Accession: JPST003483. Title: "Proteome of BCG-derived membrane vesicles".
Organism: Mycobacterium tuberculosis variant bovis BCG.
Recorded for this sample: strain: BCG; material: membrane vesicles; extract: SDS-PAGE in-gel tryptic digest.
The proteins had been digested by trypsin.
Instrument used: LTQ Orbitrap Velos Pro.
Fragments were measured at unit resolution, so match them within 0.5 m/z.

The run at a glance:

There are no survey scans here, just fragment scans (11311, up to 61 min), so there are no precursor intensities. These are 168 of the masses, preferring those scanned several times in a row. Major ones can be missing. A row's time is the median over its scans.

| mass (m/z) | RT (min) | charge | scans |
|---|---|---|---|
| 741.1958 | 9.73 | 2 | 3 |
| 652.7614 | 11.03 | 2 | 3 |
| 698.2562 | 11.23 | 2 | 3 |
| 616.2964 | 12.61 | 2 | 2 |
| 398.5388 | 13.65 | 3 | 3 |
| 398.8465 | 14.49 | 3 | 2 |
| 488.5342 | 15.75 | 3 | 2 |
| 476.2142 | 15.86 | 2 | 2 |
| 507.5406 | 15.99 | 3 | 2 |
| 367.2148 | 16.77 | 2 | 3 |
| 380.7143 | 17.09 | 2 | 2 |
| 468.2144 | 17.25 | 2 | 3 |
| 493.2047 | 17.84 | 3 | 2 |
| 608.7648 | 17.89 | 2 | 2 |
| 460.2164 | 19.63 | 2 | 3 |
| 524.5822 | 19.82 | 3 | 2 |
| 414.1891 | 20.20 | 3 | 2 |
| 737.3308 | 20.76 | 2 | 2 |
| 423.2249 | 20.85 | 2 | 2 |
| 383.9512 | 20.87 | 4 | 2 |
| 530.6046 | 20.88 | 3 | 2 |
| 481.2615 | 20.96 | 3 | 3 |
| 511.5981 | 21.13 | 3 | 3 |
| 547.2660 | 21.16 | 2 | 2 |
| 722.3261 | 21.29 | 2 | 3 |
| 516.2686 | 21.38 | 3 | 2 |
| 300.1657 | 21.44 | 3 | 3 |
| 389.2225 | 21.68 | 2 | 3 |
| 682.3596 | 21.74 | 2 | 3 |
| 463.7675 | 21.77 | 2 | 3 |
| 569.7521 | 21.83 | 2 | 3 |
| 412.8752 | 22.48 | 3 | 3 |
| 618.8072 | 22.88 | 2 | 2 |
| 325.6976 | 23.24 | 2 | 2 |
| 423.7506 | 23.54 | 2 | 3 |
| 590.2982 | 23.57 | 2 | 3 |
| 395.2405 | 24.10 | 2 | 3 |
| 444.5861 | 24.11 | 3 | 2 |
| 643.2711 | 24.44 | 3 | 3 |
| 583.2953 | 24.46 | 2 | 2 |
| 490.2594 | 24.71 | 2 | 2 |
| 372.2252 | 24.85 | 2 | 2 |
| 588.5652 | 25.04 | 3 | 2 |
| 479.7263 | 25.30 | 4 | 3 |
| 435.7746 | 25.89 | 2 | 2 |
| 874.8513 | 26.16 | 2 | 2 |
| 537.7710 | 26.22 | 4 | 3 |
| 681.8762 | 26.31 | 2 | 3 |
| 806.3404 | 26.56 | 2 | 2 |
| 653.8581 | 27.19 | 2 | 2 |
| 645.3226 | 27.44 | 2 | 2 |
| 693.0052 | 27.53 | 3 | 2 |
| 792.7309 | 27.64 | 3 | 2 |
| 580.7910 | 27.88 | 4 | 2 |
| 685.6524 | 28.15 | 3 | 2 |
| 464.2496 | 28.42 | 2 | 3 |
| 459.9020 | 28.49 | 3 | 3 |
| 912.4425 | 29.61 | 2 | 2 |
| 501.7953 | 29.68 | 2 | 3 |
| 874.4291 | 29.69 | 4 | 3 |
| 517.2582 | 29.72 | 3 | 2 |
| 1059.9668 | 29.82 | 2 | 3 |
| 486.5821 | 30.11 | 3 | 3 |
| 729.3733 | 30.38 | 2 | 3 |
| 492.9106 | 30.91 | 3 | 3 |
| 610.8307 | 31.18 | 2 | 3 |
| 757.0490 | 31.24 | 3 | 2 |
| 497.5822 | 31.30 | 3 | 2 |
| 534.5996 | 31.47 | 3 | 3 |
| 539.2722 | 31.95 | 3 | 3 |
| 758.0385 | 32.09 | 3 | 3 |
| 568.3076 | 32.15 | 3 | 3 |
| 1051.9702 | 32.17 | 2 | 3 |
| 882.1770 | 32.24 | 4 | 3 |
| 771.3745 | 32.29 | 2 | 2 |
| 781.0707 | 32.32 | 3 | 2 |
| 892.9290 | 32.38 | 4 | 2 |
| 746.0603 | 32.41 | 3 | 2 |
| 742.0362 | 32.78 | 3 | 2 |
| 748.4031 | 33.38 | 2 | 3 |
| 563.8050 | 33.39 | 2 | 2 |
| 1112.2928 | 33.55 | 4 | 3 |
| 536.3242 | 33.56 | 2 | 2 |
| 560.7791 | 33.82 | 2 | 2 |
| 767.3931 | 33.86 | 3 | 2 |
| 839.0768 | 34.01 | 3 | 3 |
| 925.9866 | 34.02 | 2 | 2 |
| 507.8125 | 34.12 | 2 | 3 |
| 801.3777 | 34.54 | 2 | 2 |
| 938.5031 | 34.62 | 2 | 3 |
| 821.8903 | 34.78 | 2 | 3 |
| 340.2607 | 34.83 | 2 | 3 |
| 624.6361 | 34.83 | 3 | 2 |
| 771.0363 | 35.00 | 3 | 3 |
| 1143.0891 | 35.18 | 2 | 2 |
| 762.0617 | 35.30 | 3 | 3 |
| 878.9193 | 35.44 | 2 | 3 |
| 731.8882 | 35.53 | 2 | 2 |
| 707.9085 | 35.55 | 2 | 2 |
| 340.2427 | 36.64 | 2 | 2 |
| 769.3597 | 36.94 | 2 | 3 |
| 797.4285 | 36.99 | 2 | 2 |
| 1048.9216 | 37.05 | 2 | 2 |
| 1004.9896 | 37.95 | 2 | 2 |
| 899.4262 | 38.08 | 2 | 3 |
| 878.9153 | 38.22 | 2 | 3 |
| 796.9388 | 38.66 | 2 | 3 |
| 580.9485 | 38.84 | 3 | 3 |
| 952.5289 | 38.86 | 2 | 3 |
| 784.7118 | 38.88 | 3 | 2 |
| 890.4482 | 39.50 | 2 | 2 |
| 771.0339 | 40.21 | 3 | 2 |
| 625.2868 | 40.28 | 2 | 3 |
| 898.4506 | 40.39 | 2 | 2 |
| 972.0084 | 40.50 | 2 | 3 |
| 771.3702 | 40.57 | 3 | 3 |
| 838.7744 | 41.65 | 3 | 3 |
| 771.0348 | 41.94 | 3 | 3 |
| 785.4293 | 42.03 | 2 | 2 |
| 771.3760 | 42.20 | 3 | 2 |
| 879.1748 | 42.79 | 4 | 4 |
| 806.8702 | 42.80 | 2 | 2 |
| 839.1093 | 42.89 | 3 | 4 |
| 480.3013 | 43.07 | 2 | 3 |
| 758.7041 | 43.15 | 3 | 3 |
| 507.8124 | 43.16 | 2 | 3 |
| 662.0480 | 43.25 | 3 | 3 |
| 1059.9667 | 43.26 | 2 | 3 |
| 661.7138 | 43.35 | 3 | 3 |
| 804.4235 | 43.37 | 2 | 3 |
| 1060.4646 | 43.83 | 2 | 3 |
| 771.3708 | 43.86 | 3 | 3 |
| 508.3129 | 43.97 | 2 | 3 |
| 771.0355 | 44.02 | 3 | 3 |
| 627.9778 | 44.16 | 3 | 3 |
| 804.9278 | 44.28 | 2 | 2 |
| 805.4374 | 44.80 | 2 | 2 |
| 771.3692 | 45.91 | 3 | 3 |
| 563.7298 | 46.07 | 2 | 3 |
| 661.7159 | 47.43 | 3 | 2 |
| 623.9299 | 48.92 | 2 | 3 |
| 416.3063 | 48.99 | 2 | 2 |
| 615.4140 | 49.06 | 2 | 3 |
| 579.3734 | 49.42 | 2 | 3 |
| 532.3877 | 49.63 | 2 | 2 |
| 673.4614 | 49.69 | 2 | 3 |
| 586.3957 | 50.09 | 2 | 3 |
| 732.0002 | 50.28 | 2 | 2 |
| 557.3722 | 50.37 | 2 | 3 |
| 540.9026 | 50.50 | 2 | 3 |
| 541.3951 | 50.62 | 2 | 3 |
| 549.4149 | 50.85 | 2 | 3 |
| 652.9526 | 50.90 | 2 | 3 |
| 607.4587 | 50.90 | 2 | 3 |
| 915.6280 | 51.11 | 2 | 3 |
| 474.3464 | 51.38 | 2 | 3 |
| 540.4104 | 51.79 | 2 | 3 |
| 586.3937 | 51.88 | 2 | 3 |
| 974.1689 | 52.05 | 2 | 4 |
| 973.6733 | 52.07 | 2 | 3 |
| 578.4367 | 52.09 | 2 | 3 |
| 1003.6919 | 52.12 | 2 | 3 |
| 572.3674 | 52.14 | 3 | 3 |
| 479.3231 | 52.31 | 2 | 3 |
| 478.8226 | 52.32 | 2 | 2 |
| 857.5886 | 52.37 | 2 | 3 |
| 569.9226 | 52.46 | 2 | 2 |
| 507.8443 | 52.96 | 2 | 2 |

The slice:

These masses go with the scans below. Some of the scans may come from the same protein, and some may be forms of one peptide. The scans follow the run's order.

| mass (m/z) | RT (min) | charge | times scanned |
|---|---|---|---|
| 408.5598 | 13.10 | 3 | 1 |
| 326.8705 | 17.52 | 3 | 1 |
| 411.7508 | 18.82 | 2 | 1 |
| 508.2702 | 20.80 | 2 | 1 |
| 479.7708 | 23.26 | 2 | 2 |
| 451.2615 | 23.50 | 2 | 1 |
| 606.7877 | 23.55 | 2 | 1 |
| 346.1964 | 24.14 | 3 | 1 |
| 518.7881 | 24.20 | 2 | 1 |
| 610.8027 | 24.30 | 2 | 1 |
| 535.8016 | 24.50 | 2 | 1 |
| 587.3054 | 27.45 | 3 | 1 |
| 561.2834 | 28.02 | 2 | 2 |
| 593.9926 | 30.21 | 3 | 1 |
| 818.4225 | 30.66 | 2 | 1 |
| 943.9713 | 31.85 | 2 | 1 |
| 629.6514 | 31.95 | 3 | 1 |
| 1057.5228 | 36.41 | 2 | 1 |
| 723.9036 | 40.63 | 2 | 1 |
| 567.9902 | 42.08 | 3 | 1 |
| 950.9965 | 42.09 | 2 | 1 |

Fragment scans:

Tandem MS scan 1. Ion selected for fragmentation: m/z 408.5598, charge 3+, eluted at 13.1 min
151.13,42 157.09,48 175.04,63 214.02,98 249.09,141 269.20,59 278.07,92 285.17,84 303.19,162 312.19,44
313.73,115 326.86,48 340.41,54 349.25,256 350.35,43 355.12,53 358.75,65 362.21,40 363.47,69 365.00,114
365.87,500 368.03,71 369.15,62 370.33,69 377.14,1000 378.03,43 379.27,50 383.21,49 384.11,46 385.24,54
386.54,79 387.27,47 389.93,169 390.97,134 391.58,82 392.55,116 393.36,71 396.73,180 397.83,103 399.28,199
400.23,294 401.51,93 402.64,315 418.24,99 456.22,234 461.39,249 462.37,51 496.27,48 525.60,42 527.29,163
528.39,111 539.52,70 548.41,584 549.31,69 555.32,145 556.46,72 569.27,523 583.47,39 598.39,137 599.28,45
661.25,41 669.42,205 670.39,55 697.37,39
Suggested sequence: RQLEAAHDRK (0.99)
Peak assignments: 402.64 is precursor-H2O³⁺, 400.23 is y3-H2O, 349.25 is y6²⁺, 461.39 is b8²⁺ or y8-H2O²⁺, 669.42 is b6, 527.29 is b4, 303.19 is y2, 555.32 is y4, 598.39 is b5, 313.73 is y5²⁺, 418.24 is y3, 285.17 is b2, 556.46 is y4 M+1, 370.33 is a3, 670.39 is b6 M+1, 599.28 is b5 M+1, 697.37 is y6

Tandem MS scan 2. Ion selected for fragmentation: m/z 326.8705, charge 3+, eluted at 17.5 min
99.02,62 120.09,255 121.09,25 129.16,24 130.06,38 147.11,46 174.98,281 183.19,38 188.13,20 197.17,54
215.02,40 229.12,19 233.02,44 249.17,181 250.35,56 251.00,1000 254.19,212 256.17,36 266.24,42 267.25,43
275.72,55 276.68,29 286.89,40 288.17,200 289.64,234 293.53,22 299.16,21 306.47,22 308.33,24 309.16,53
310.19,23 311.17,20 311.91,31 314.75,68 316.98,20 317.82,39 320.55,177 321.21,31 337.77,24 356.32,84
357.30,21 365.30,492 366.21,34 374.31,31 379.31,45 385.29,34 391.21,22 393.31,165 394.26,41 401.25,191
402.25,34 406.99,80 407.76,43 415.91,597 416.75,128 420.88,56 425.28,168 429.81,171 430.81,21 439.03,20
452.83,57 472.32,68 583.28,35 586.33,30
Suggested sequence: RVHNAIIR (0.98)
Peak assignments: 365.30 is a3, 174.98 is y1, 289.64 is b5²⁺, 254.19 is b4²⁺, 288.17 is y2, 401.25 is y3, 393.31 is b3, 472.32 is y4, 394.26 is b3 M+1, 256.17 is b2, 402.25 is y3 M+1, 586.33 is y5

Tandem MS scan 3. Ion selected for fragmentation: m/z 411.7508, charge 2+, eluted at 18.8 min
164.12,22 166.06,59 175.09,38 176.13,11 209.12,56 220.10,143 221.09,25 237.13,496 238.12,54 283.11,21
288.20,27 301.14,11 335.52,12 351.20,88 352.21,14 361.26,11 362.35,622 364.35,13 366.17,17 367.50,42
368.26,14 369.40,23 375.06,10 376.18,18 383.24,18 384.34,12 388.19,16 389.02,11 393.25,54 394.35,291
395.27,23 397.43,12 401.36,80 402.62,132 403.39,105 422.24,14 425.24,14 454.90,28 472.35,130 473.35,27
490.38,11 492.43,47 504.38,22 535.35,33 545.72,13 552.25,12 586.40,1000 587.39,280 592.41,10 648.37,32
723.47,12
Compared with scan 2, the neutral mass is about 156.10 Da lighter. Recurring here: scan 2's y1, y2, y3, y4 and y5. Shifted by that mass: that scan's b3 to 237.13 (b2 here).
Suggested sequence: VHNAIIR (0.99)
Peak assignments: 586.40 is y5, 362.35 is y6²⁺, 237.13 is b2, 587.39 is y5 M+1, 220.10 is b2-NH3, 402.62 is precursor-H2O²⁺, 472.35 is y4, 351.20 is b3, 401.36 is y3, 209.12 is a2, 175.09 is y1, 535.35 is b5, 648.37 is b6, 473.35 is y4 M+1, 288.20 is y2, 352.21 is b3 M+1

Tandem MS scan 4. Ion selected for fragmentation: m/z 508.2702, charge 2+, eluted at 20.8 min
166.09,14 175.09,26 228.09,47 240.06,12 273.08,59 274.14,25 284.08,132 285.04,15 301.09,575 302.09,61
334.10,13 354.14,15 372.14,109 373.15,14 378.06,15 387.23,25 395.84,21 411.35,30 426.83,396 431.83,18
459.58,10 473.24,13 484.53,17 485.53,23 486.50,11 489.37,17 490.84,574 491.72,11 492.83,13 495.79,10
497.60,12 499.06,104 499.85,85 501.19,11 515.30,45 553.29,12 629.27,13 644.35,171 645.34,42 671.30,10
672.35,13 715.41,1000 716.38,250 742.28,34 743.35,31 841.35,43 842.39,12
Suggested sequence: YHAEQLVR (0.99)
Peak assignments: 715.41 is y6, 301.09 is b2, 426.83 is y7²⁺, 716.38 is y6 M+1, 644.35 is y5, 284.08 is b2-NH3, 372.14 is b3, 499.06 is precursor-H2O²⁺, 273.08 is a2, 515.30 is y4, 841.35 is b7, 645.34 is y5 M+1, 742.28 is b6, 175.09 is y1, 387.23 is y3, 274.14 is y2, 373.15 is b3 M+1, 842.39 is b7 M+1

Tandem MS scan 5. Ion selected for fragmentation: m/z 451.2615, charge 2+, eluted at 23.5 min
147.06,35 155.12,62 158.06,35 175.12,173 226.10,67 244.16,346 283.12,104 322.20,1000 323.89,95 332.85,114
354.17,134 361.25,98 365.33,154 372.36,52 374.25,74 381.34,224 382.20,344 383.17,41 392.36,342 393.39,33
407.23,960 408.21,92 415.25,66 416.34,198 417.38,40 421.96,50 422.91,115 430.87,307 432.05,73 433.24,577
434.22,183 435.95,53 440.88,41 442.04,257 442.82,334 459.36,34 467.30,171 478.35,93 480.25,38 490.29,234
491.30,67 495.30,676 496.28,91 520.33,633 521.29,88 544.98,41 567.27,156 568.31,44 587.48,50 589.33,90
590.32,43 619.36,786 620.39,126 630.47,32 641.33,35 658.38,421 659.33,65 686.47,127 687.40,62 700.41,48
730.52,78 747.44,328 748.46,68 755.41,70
Suggested sequence: GPQVIYPK (0.99)
Peak assignments: 407.23 is y3, 619.36 is y5, 495.30 is b5, 520.33 is y4, 658.38 is b6, 244.16 is y2, 382.20 is b4, 747.44 is y6, 467.30 is a5, 354.17 is a4, 620.39 is y5 M+1, 422.91 is y7²⁺, 283.12 is b3, 478.35 is b5-NH3, 408.21 is y3 M+1, 496.28 is b5 M+1, 521.29 is y4 M+1, 374.25 is y6²⁺, 755.41 is b7, 748.46 is y6 M+1, 226.10 is y2-H2O, 659.33 is b6 M+1, 155.12 is b2, 383.17 is b4 M+1, 147.06 is y1, 641.33 is b6-NH3

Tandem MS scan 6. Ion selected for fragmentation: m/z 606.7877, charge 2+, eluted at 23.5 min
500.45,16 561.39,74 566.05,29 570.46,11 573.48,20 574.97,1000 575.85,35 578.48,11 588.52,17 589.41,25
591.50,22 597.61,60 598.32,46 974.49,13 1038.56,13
Suggested sequence: M(ox)SFEELRER (0.90)
Peak assignments: 573.48 is y4

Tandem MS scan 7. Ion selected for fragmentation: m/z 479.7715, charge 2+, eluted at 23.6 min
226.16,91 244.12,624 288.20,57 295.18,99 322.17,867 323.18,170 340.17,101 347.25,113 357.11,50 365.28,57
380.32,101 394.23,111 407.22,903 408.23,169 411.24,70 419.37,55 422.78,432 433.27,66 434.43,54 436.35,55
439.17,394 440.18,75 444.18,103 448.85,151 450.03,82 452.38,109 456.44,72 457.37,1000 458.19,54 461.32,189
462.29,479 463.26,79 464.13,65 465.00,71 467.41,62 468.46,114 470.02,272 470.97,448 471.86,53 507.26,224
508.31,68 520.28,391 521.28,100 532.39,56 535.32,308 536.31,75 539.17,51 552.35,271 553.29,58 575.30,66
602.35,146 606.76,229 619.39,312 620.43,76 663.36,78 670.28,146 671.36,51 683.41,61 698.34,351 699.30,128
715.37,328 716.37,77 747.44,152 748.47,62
Compared with scan 5, the neutral mass is about 57.02 Da heavier. The peaks in common include that scan's y2, y3, y4, y5, y6 and y7²⁺. Moved by the same mass: that scan's b3 to 340.17, b4 to 439.17, b5 to 552.35, b6 to 715.37.
Suggested sequence: (cam)-GPQVIYPK (0.80); else anything else (0.20)
Peak assignments: 407.22 is y3, 322.17 is b3-H2O, 244.12 is y2, 470.97 is precursor-H2O²⁺, 422.78 is y7²⁺, 439.17 is b4, 520.28 is y4, 698.34 is b6-NH3, 715.37 is b6, 619.39 is y5, 535.32 is b5-NH3, 552.35 is b5, 408.23 is y3 M+1, 747.44 is y6, 602.35 is y5-NH3, 699.30 is b6-NH3 M+1, 340.17 is b3, 521.28 is y4 M+1, 226.16 is y2-H2O, 716.37 is b6 M+1, 620.43 is y5 M+1, 536.31 is b5-NH3 M+1, 440.18 is b4 M+1, 411.24 is a4, 748.47 is y6 M+1, 553.29 is b5 M+1

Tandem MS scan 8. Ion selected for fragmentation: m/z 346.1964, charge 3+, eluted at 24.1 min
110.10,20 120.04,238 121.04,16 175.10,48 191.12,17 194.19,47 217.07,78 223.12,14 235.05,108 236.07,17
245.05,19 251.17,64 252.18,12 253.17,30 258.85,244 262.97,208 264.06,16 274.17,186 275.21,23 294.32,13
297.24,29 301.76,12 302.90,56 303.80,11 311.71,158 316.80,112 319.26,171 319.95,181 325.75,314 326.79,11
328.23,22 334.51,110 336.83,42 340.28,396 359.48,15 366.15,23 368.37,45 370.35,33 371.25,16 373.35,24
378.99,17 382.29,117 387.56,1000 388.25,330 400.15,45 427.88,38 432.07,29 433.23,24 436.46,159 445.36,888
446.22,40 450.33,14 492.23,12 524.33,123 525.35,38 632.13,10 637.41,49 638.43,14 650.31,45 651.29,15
Suggested sequence: FDHLHLVR (0.99)
Peak assignments: 387.56 is y6²⁺, 445.36 is y7²⁺, 340.28 is precursor-H2O³⁺, 325.75 is b5²⁺, 258.85 is y6³⁺, 120.04 is Imm-F, 262.97 is y4²⁺ or b2, 274.17 is y2, 319.26 is y5²⁺, 436.46 is y7-H2O²⁺, 524.33 is y4, 382.29 is b6²⁺, 316.80 is b5-H2O²⁺, 235.05 is a2, 637.41 is y5, 175.10 is y1, 194.19 is y3²⁺, 400.15 is b3, 650.31 is b5, 525.35 is y4 M+1, 110.10 is Imm-H, 651.29 is b5 M+1, 638.43 is y5 M+1

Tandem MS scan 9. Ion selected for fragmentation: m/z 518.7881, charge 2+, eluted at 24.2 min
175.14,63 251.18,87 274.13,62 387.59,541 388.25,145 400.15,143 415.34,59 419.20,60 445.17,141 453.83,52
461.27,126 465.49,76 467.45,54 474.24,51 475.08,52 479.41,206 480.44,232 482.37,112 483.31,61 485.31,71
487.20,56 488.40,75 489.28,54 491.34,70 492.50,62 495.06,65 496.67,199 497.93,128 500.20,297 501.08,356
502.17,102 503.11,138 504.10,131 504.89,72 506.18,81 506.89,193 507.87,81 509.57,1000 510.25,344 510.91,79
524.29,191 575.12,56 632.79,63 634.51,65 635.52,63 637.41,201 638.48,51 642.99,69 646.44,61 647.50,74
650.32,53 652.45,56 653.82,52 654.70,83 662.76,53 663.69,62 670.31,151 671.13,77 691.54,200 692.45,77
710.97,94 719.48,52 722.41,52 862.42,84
The same neutral mass as scan 8, at another charge and at about the same time. Shared peaks include scan 8's b3, b5, y1, y2, y4, y5, y6²⁺ and y7²⁺.
Suggested sequence: FDHLHLVR (0.99)
Peak assignments: 509.57 is precursor-H2O²⁺, 387.59 is y6²⁺, 637.41 is y5, 524.29 is y4, 400.15 is b3, 445.17 is y7²⁺, 862.42 is b7, 175.14 is y1, 274.13 is y2, 650.32 is b5, 638.48 is y5 M+1

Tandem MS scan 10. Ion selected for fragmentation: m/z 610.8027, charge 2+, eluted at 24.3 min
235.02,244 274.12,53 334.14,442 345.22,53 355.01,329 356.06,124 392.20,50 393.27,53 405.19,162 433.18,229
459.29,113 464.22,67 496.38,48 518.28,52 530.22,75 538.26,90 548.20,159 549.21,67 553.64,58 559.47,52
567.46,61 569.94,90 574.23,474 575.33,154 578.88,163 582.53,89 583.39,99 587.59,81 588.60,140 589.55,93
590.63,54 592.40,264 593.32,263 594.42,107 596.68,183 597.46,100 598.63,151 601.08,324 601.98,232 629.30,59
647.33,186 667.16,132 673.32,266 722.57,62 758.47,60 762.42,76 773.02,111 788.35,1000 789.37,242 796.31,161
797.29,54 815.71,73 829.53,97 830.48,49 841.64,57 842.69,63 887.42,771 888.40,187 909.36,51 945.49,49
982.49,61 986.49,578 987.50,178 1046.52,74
Suggested sequence: SM(ox)VVDVDNAVR (0.99)
Peak assignments: 788.35 is y7, 887.42 is y8, 986.49 is y9, 574.23 is y5, 334.14 is b3, 673.32 is y6, 235.02 is b2, 789.37 is y7 M+1, 433.18 is b4, 888.40 is y8 M+1, 647.33 is b6, 987.50 is y9 M+1, 405.19 is a4, 548.20 is b5, 575.33 is y5 M+1, 459.29 is y4, 762.42 is b7, 530.22 is b5-H2O, 1046.52 is b10, 549.21 is b5 M+1, 567.46 is y10²⁺, 629.30 is b6-H2O, 345.22 is y3, 274.12 is y2

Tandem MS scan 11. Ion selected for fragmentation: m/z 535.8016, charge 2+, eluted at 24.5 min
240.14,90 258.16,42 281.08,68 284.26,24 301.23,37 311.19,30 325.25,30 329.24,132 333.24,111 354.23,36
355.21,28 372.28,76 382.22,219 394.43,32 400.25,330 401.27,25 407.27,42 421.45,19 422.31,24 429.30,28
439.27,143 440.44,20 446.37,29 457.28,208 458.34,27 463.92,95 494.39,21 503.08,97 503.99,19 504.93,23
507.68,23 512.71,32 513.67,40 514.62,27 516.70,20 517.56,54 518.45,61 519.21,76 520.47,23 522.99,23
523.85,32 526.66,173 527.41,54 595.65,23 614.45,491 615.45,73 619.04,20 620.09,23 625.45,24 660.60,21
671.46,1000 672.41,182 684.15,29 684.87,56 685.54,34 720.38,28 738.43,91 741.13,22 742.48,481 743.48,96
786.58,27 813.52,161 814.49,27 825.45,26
Suggested sequence: GSLAAGPALSAR (0.99)
Peak assignments: 671.46 is y7, 614.45 is y6, 742.48 is y8, 400.25 is b5, 382.22 is b5-H2O, 457.28 is b6, 672.41 is y7 M+1, 526.66 is precursor-H2O²⁺, 813.52 is y9, 439.27 is b6-H2O, 329.24 is b4, 333.24 is y3, 743.48 is y8 M+1, 463.92 is y10²⁺, 738.43 is b9, 240.14 is b3-H2O, 372.28 is a5, 615.45 is y6 M+1, 258.16 is b3, 301.23 is a4, 311.19 is b4-H2O, 446.37 is y4, 720.38 is b9-H2O, 458.34 is b6 M+1, 814.49 is y9 M+1, 825.45 is b10, 401.27 is b5 M+1, 625.45 is b8, 440.44 is b6-H2O M+1

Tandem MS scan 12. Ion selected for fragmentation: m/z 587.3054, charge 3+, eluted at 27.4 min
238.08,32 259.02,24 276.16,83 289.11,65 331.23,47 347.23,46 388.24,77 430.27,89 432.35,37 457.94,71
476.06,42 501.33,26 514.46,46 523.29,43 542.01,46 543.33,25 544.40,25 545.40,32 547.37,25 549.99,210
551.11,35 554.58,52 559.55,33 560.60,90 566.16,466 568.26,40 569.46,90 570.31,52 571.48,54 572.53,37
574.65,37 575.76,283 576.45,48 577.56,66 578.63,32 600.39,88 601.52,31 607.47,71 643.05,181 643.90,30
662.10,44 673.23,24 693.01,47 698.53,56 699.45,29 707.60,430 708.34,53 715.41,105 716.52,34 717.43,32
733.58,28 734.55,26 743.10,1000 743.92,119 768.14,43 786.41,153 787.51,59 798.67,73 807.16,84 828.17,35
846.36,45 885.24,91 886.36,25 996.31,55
Suggested sequence: M(ox)QAEADALKADGIVGVR (0.99)
Peak assignments: 743.10 is y15²⁺, 707.60 is y14²⁺, 549.99 is y11²⁺, 643.05 is y13²⁺, 786.41 is y8, 715.41 is y7, 430.27 is y4, 600.39 is y6, 807.16 is y16²⁺, 276.16 is b2, 607.47 is y12²⁺, 457.94 is y9²⁺, 787.51 is y8 M+1, 331.23 is y3, 347.23 is b3, 846.36 is b8, 523.29 is b10²⁺, 716.52 is y7 M+1, 601.52 is y6 M+1, 543.33 is y5, 547.37 is b5

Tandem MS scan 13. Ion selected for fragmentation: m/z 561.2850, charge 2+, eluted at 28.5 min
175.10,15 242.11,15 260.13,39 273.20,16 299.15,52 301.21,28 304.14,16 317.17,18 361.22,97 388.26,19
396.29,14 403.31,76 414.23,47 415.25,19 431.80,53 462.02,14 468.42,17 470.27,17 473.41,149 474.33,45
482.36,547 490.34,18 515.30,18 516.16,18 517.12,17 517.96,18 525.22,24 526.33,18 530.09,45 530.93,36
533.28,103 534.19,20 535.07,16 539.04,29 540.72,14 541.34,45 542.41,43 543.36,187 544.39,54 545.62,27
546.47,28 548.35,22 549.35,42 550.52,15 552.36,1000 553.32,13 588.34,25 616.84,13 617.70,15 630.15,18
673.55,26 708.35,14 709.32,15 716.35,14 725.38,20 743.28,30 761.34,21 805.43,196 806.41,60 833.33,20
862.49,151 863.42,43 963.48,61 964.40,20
Suggested sequence: SATGPFSIGER (0.99)
Peak assignments: 552.36 is precursor-H2O²⁺, 482.36 is y9²⁺, 805.43 is y7, 543.36 is y5-H2O or b6-H2O, 862.49 is y8, 473.41 is y9-H2O²⁺, 533.28 is a6, 361.22 is y3, 403.31 is y7²⁺, 963.48 is y9, 806.41 is y7 M+1, 431.80 is y8²⁺, 299.15 is b4-H2O, 414.23 is b5, 474.33 is y4, 863.42 is y8 M+1, 260.13 is b3, 761.34 is b8, 964.40 is y9 M+1, 415.25 is b5 M+1

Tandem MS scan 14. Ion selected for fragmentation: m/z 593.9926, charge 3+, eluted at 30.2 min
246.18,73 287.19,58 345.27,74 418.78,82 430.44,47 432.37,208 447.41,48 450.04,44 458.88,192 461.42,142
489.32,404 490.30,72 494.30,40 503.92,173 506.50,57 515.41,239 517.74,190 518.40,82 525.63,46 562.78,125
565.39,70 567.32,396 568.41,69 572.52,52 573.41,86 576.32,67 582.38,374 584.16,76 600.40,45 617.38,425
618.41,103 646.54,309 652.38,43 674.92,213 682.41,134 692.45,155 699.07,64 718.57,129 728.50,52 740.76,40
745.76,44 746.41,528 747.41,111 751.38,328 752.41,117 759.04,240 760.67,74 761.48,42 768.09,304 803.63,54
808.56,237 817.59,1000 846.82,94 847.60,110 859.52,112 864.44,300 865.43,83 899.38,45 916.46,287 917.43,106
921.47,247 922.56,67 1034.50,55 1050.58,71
Suggested sequence: GSIAHDAVIGLEQGSVVK (0.99)
Peak assignments: 817.59 is b17²⁺, 746.41 is y7, 617.38 is y6, 489.32 is y5, 582.38 is b12²⁺, 751.38 is b8, 646.54 is b13²⁺, 768.09 is b16²⁺, 864.44 is b9, 916.46 is y9, 921.47 is b10, 759.04 is b16-H2O²⁺, 515.41 is y10²⁺, 808.56 is b17-H2O²⁺, 674.92 is b14²⁺, 432.37 is y4, 458.88 is y9²⁺, 517.74 is b11²⁺, 461.42 is b10²⁺, 718.57 is b15²⁺, 752.41 is b8 M+1, 859.52 is y8, 747.41 is y7 M+1, 917.43 is y9 M+1, 618.41 is y6 M+1, 573.41 is b12-H2O²⁺, 865.43 is b9 M+1, 345.27 is y3, 246.18 is y2, 490.30 is y5 M+1, 922.56 is b10 M+1, 1034.50 is b11, 430.44 is y8²⁺, 652.38 is b7

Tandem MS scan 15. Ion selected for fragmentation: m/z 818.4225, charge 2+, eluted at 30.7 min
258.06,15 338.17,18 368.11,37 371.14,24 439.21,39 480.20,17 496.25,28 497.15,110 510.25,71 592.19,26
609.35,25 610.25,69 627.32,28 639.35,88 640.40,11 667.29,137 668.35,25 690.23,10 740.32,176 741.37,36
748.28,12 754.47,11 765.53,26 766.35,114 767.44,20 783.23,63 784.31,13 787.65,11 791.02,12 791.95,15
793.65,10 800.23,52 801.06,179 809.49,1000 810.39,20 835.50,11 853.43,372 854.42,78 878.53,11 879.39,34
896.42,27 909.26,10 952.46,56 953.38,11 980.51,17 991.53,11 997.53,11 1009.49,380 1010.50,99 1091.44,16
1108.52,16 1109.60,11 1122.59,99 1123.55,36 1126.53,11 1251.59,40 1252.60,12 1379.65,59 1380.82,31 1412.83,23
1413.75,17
Suggested sequence: QQQELGVLTEATYR (0.99)
Peak assignments: 809.49 is precursor-H2O²⁺, 1009.49 is y9, 853.43 is y7, 740.32 is y6, 667.29 is b6-NH3, 766.35 is b7-NH3, 497.15 is b4-NH3, 1010.50 is y9 M+1, 1122.59 is y10, 639.35 is y5, 854.42 is y7 M+1, 510.25 is y4, 610.25 is b5-NH3, 783.23 is b7, 1379.65 is y12, 952.46 is y8, 1251.59 is y11, 439.21 is y3, 368.11 is b3-NH3, 741.37 is y6 M+1, 1123.55 is y10 M+1, 879.39 is b8-NH3, 1380.82 is y12 M+1, 627.32 is b5, 896.42 is b8, 609.35 is b5-H2O, 668.35 is b6-NH3 M+1, 767.44 is b7-NH3 M+1, 338.17 is y2, 1108.52 is b10-H2O, 784.31 is b7 M+1, 1252.60 is y11 M+1, 953.38 is y8 M+1, 1126.53 is b10, 640.40 is y5 M+1, 997.53 is b9

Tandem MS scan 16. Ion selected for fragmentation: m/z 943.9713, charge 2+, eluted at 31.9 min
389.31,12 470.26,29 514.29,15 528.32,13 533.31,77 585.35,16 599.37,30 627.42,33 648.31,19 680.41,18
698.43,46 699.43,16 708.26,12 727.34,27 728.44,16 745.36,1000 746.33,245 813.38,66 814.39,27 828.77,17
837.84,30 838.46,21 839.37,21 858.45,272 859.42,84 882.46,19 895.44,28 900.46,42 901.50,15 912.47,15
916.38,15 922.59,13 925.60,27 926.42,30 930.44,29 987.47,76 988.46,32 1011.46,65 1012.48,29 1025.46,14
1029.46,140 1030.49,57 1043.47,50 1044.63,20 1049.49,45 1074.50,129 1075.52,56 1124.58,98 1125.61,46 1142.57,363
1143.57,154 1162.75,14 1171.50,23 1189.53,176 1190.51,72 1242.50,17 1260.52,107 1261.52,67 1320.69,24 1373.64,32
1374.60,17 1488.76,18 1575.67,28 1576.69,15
Suggested sequence: LVVSDLADSELPDGSVDR (0.99)
Peak assignments: 745.36 is y7, 1142.57 is b11, 858.45 is y8, 746.33 is y7 M+1, 1189.53 is y11, 1143.57 is b11 M+1, 1029.46 is b10, 1074.50 is y10, 1260.52 is y12, 1124.58 is b11-H2O, 859.42 is y8 M+1, 533.31 is y5, 987.47 is y9, 1190.51 is y11 M+1, 1261.52 is y12 M+1, 813.38 is b8, 1011.46 is b10-H2O, 1030.49 is b10 M+1, 1075.52 is y10 M+1, 698.43 is b7, 900.46 is b9, 627.42 is b6, 988.46 is y9 M+1, 1373.64 is y13, 837.84 is y16²⁺, 599.37 is a6, 1575.67 is y15, 727.34 is y7-H2O, 814.39 is b8 M+1, 1171.50 is y11-H2O, 882.46 is b9-H2O, 648.31 is y6, 680.41 is b7-H2O, 1374.60 is y13 M+1, 699.43 is b7 M+1, 728.44 is y7-H2O M+1, 1576.69 is y15 M+1, 514.29 is b5, 901.50 is b9 M+1

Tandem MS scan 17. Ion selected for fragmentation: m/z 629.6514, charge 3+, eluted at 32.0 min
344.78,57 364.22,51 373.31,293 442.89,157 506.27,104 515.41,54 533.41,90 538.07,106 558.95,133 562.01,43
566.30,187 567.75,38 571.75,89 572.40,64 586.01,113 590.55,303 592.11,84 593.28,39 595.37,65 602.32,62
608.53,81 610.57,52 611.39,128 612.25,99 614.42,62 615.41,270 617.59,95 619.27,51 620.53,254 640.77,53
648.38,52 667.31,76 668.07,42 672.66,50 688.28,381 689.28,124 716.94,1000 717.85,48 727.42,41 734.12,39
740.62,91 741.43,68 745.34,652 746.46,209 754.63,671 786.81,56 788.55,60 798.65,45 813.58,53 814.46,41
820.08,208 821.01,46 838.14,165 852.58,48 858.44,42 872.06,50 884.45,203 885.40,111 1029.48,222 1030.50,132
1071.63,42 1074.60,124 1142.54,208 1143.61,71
The same neutral mass as scan 16, at another charge and at about the same time. The peaks in common include that scan's b10, b11, y5, y6, y7, y8, y10 and y16²⁺.
Suggested sequence: LVVSDLADSELPDGSVDR (0.90)
Peak assignments: 745.34 is y7, 373.31 is y7²⁺, 620.53 is b12²⁺, 1029.48 is b10, 746.46 is y7 M+1, 1142.54 is b11, 838.14 is y16²⁺, 1030.50 is b10 M+1, 611.39 is b12-H2O²⁺, 1074.60 is y10, 538.07 is y10²⁺, 506.27 is b10-H2O²⁺, 533.41 is y5, 571.75 is b11²⁺, 1143.61 is b11 M+1, 595.37 is y11²⁺, 788.55 is y15²⁺, 813.58 is b8, 648.38 is y6, 858.44 is y8, 727.42 is y7-H2O

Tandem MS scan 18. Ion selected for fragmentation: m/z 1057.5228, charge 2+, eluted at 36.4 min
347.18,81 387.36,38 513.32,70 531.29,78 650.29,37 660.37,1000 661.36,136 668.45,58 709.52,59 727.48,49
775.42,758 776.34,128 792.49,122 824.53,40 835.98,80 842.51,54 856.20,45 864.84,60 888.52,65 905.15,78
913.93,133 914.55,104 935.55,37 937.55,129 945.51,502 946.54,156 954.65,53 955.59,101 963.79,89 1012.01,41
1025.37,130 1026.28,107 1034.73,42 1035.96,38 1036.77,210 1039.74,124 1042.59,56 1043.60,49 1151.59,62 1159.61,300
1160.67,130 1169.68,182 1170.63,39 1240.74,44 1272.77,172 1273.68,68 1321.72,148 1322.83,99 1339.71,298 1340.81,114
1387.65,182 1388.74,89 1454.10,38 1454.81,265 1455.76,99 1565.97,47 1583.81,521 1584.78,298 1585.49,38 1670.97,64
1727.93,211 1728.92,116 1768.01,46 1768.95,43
Suggested sequence: GMVVGSPVDLVDGIDPTDATR (0.99)
Peak assignments: 660.37 is y6, 775.42 is y7, 1583.81 is y15, 945.51 is y9, 1159.61 is y11, 1339.71 is b14, 1584.78 is y15 M+1, 1454.81 is b15, 1727.93 is y17, 1387.65 is y13, 1169.68 is b12, 1272.77 is y12, 946.54 is y9 M+1, 1321.72 is b14-H2O, 661.36 is y6 M+1, 913.93 is y18²⁺, 1160.67 is y11 M+1, 937.55 is b10-H2O, 776.34 is y7 M+1, 792.49 is y15²⁺, 1728.92 is y17 M+1, 1340.81 is b14 M+1, 955.59 is b10, 1455.76 is b15 M+1, 1322.83 is b14-H2O M+1, 963.79 is y19²⁺, 1388.74 is y13 M+1, 347.18 is y3, 835.98 is y16²⁺, 531.29 is b6, 905.15 is y18-H2O²⁺, 513.32 is b6-H2O, 1273.68 is y12 M+1, 888.52 is y8, 1670.97 is y16, 1151.59 is b12-H2O, 709.52 is b8-H2O, 1042.59 is y10-H2O, 842.51 is b9, 954.65 is y19-H2O²⁺, 727.48 is b8, 1565.97 is y15-H2O, 1768.01 is b18, 1768.95 is b18 M+1, 824.53 is b9-H2O, 1170.63 is b12 M+1, 387.36 is b4

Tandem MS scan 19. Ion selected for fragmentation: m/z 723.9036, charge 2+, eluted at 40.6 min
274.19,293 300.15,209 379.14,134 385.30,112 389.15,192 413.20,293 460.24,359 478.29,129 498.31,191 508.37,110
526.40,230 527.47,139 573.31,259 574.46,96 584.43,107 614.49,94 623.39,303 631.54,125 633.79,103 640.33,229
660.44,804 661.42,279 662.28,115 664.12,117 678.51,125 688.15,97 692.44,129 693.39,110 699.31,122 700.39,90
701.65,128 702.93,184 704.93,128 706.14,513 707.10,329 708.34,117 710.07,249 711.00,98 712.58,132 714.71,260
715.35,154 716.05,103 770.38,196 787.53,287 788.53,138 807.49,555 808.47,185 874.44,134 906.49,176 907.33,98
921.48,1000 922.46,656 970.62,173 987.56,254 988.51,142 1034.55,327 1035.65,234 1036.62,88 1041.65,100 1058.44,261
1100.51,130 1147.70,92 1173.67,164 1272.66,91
Suggested sequence: ALDLLNFSLADVR (0.99)
Peak assignments: 921.48 is y8, 660.44 is y6, 922.46 is y8 M+1, 807.49 is y7, 460.24 is y4, 1034.55 is y9, 413.20 is b4, 274.19 is y2, 787.53 is b7, 661.42 is y6 M+1, 1058.44 is b10, 573.31 is y5, 987.56 is b9, 1035.65 is y9 M+1, 526.40 is b5, 640.33 is b6, 300.15 is b3, 770.38 is b7-NH3, 389.15 is y3, 498.31 is a5, 808.47 is y7 M+1, 1173.67 is b11, 988.51 is b9 M+1, 788.53 is b7 M+1, 874.44 is b8, 385.30 is a4, 508.37 is b5-H2O, 1041.65 is b10-NH3, 1147.70 is y10, 1272.66 is b12

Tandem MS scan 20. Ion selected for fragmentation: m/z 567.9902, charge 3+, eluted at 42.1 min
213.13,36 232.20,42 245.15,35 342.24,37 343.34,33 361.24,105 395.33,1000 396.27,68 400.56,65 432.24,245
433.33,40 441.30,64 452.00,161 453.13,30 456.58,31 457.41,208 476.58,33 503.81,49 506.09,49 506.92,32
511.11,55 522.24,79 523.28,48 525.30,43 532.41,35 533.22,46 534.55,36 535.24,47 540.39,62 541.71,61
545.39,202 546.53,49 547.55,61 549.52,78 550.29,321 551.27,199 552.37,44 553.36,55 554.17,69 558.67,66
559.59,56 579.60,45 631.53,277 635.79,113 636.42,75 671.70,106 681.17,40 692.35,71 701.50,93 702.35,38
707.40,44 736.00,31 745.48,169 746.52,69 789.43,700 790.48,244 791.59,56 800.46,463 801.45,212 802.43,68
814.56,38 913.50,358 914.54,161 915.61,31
Suggested sequence: VIEVPYVLPFLAEGR (0.99)
Peak assignments: 395.33 is y7²⁺, 789.43 is y7, 800.46 is b7, 913.50 is b8, 631.53 is y11²⁺, 432.24 is y4, 790.48 is y7 M+1, 801.45 is b7 M+1, 457.41 is b8²⁺, 545.39 is y5, 745.48 is y13²⁺, 914.54 is b8 M+1, 452.00 is y8²⁺, 635.79 is b11²⁺, 671.70 is b12²⁺, 361.24 is y3, 701.50 is b6, 692.35 is y6, 441.30 is b4, 546.53 is y5 M+1, 232.20 is y2, 433.33 is y4 M+1, 702.35 is b6 M+1, 342.24 is b3, 213.13 is b2

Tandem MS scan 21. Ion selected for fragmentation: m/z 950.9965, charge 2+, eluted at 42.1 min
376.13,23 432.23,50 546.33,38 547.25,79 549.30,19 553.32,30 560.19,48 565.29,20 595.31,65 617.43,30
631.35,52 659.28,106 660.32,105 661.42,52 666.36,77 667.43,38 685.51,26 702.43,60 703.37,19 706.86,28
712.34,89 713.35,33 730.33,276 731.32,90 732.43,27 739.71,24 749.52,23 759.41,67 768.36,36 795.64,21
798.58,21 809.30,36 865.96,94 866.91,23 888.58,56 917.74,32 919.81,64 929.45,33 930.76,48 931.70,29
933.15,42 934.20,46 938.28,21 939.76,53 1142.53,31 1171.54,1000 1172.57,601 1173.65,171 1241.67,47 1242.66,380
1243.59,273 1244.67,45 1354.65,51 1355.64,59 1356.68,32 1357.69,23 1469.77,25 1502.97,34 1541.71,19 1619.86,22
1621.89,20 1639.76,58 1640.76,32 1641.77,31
Suggested sequence: AVLDM(ox)LAPWEVLDAVSR (0.99)
Peak assignments: 1171.54 is y10, 1172.57 is y10 M+1, 1242.66 is y11, 730.33 is b7, 1243.59 is y11 M+1, 659.28 is b6, 660.32 is y6, 865.96 is y15²⁺, 731.32 is b7 M+1, 712.34 is b7-H2O, 547.25 is y5, 759.41 is y7, 702.43 is a7, 1355.64 is y12, 1639.76 is b15, 888.58 is y8, 661.42 is y6 M+1, 631.35 is a6, 1354.65 is b12, 432.23 is y4, 1241.67 is b11, 546.33 is b5, 1640.76 is b15 M+1, 1356.68 is y12 M+1, 1142.53 is b10, 1469.77 is b13, 1621.89 is b15-H2O

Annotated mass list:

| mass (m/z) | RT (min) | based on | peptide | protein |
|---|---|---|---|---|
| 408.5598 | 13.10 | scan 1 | RQLEAAHDRK | Rv2345 |
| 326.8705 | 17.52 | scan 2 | RVHNAIIR | Amino acid deaminase/aldolase (A0ABD7H4Z4) |
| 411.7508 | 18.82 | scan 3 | VHNAIIR | Amino acid deaminase/aldolase (A0ABD7H4Z4) |
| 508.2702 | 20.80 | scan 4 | YHAEQLVR | Rv3035 |
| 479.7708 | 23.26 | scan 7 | (cam)-GPQVIYPK (uncertain) | trmI, if the peptide is right |
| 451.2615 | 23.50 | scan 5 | GPQVIYPK | trmI |
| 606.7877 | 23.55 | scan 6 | M(ox)SFEELRER | Amino acid deaminase/aldolase (A0ABD7H4Z4) |
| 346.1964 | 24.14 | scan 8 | FDHLHLVR | Amino acid deaminase/aldolase (A0ABD7H4Z4) |
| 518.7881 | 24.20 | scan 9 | FDHLHLVR | Amino acid deaminase/aldolase (A0ABD7H4Z4) |
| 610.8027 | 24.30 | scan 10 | SM(ox)VVDVDNAVR | Rv2345 |
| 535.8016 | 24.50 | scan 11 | GSLAAGPALSAR | Rv3035 |
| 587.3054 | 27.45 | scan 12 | M(ox)QAEADALKADGIVGVR | Rv1762c |
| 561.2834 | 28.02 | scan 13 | SATGPFSIGER | trmI |
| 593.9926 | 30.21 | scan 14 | GSIAHDAVIGLEQGSVVK | trmI |
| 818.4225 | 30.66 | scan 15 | QQQELGVLTEATYR | Rv1762c |
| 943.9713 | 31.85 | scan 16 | LVVSDLADSELPDGSVDR | trmI |
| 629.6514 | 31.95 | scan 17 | LVVSDLADSELPDGSVDR | trmI |
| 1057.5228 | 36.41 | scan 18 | GMVVGSPVDLVDGIDPTDATR | Rv3035 |
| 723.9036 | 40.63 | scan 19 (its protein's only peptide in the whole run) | ALDLLNFSLADVR | Rv2456c (rests on one peptide) |
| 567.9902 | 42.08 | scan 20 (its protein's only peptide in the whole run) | VIEVPYVLPFLAEGR | cydA (rests on one peptide) |
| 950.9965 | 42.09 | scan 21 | AVLDM(ox)LAPWEVLDAVSR | trmI |

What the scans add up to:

- Scans 1 and 10: 2 peptides of UPF0603 protein Rv2345 (Rv2345, P9WFJ5). These scans cover residues 222-232 and 556-565 of its 660 residues.
- Scans 2, 3, 6, 8 and 9: 4 peptides of Amino acid deaminase/aldolase (DSJ38_18105, A0ABD7H4Z4). These scans cover residues 222-229, 234-242 and 388-395 of its 414 residues.
- Scans 4, 11 and 18: 3 peptides of Protein Rv3035 (Rv3035, I6XFZ8). These scans cover residues 50-61, 165-185 and 231-238 of its 411 residues.
- Scans 5, 13, 14, 16, 17 and 21: 5 peptides of tRNA (adenine(58)-N(1))-methyltransferase TrmI (trmI, P9WFZ1). These scans cover residues 2-12, 38-55, 79-86 and 157-191 of its 280 residues. Scan 7 may belong here too.
- Scans 12 and 15: 2 peptides of Encapsulin nanocompartment protein Rv1762c (Rv1762c, O06797). These scans cover residues 61-74 and 83-99 of its 262 residues.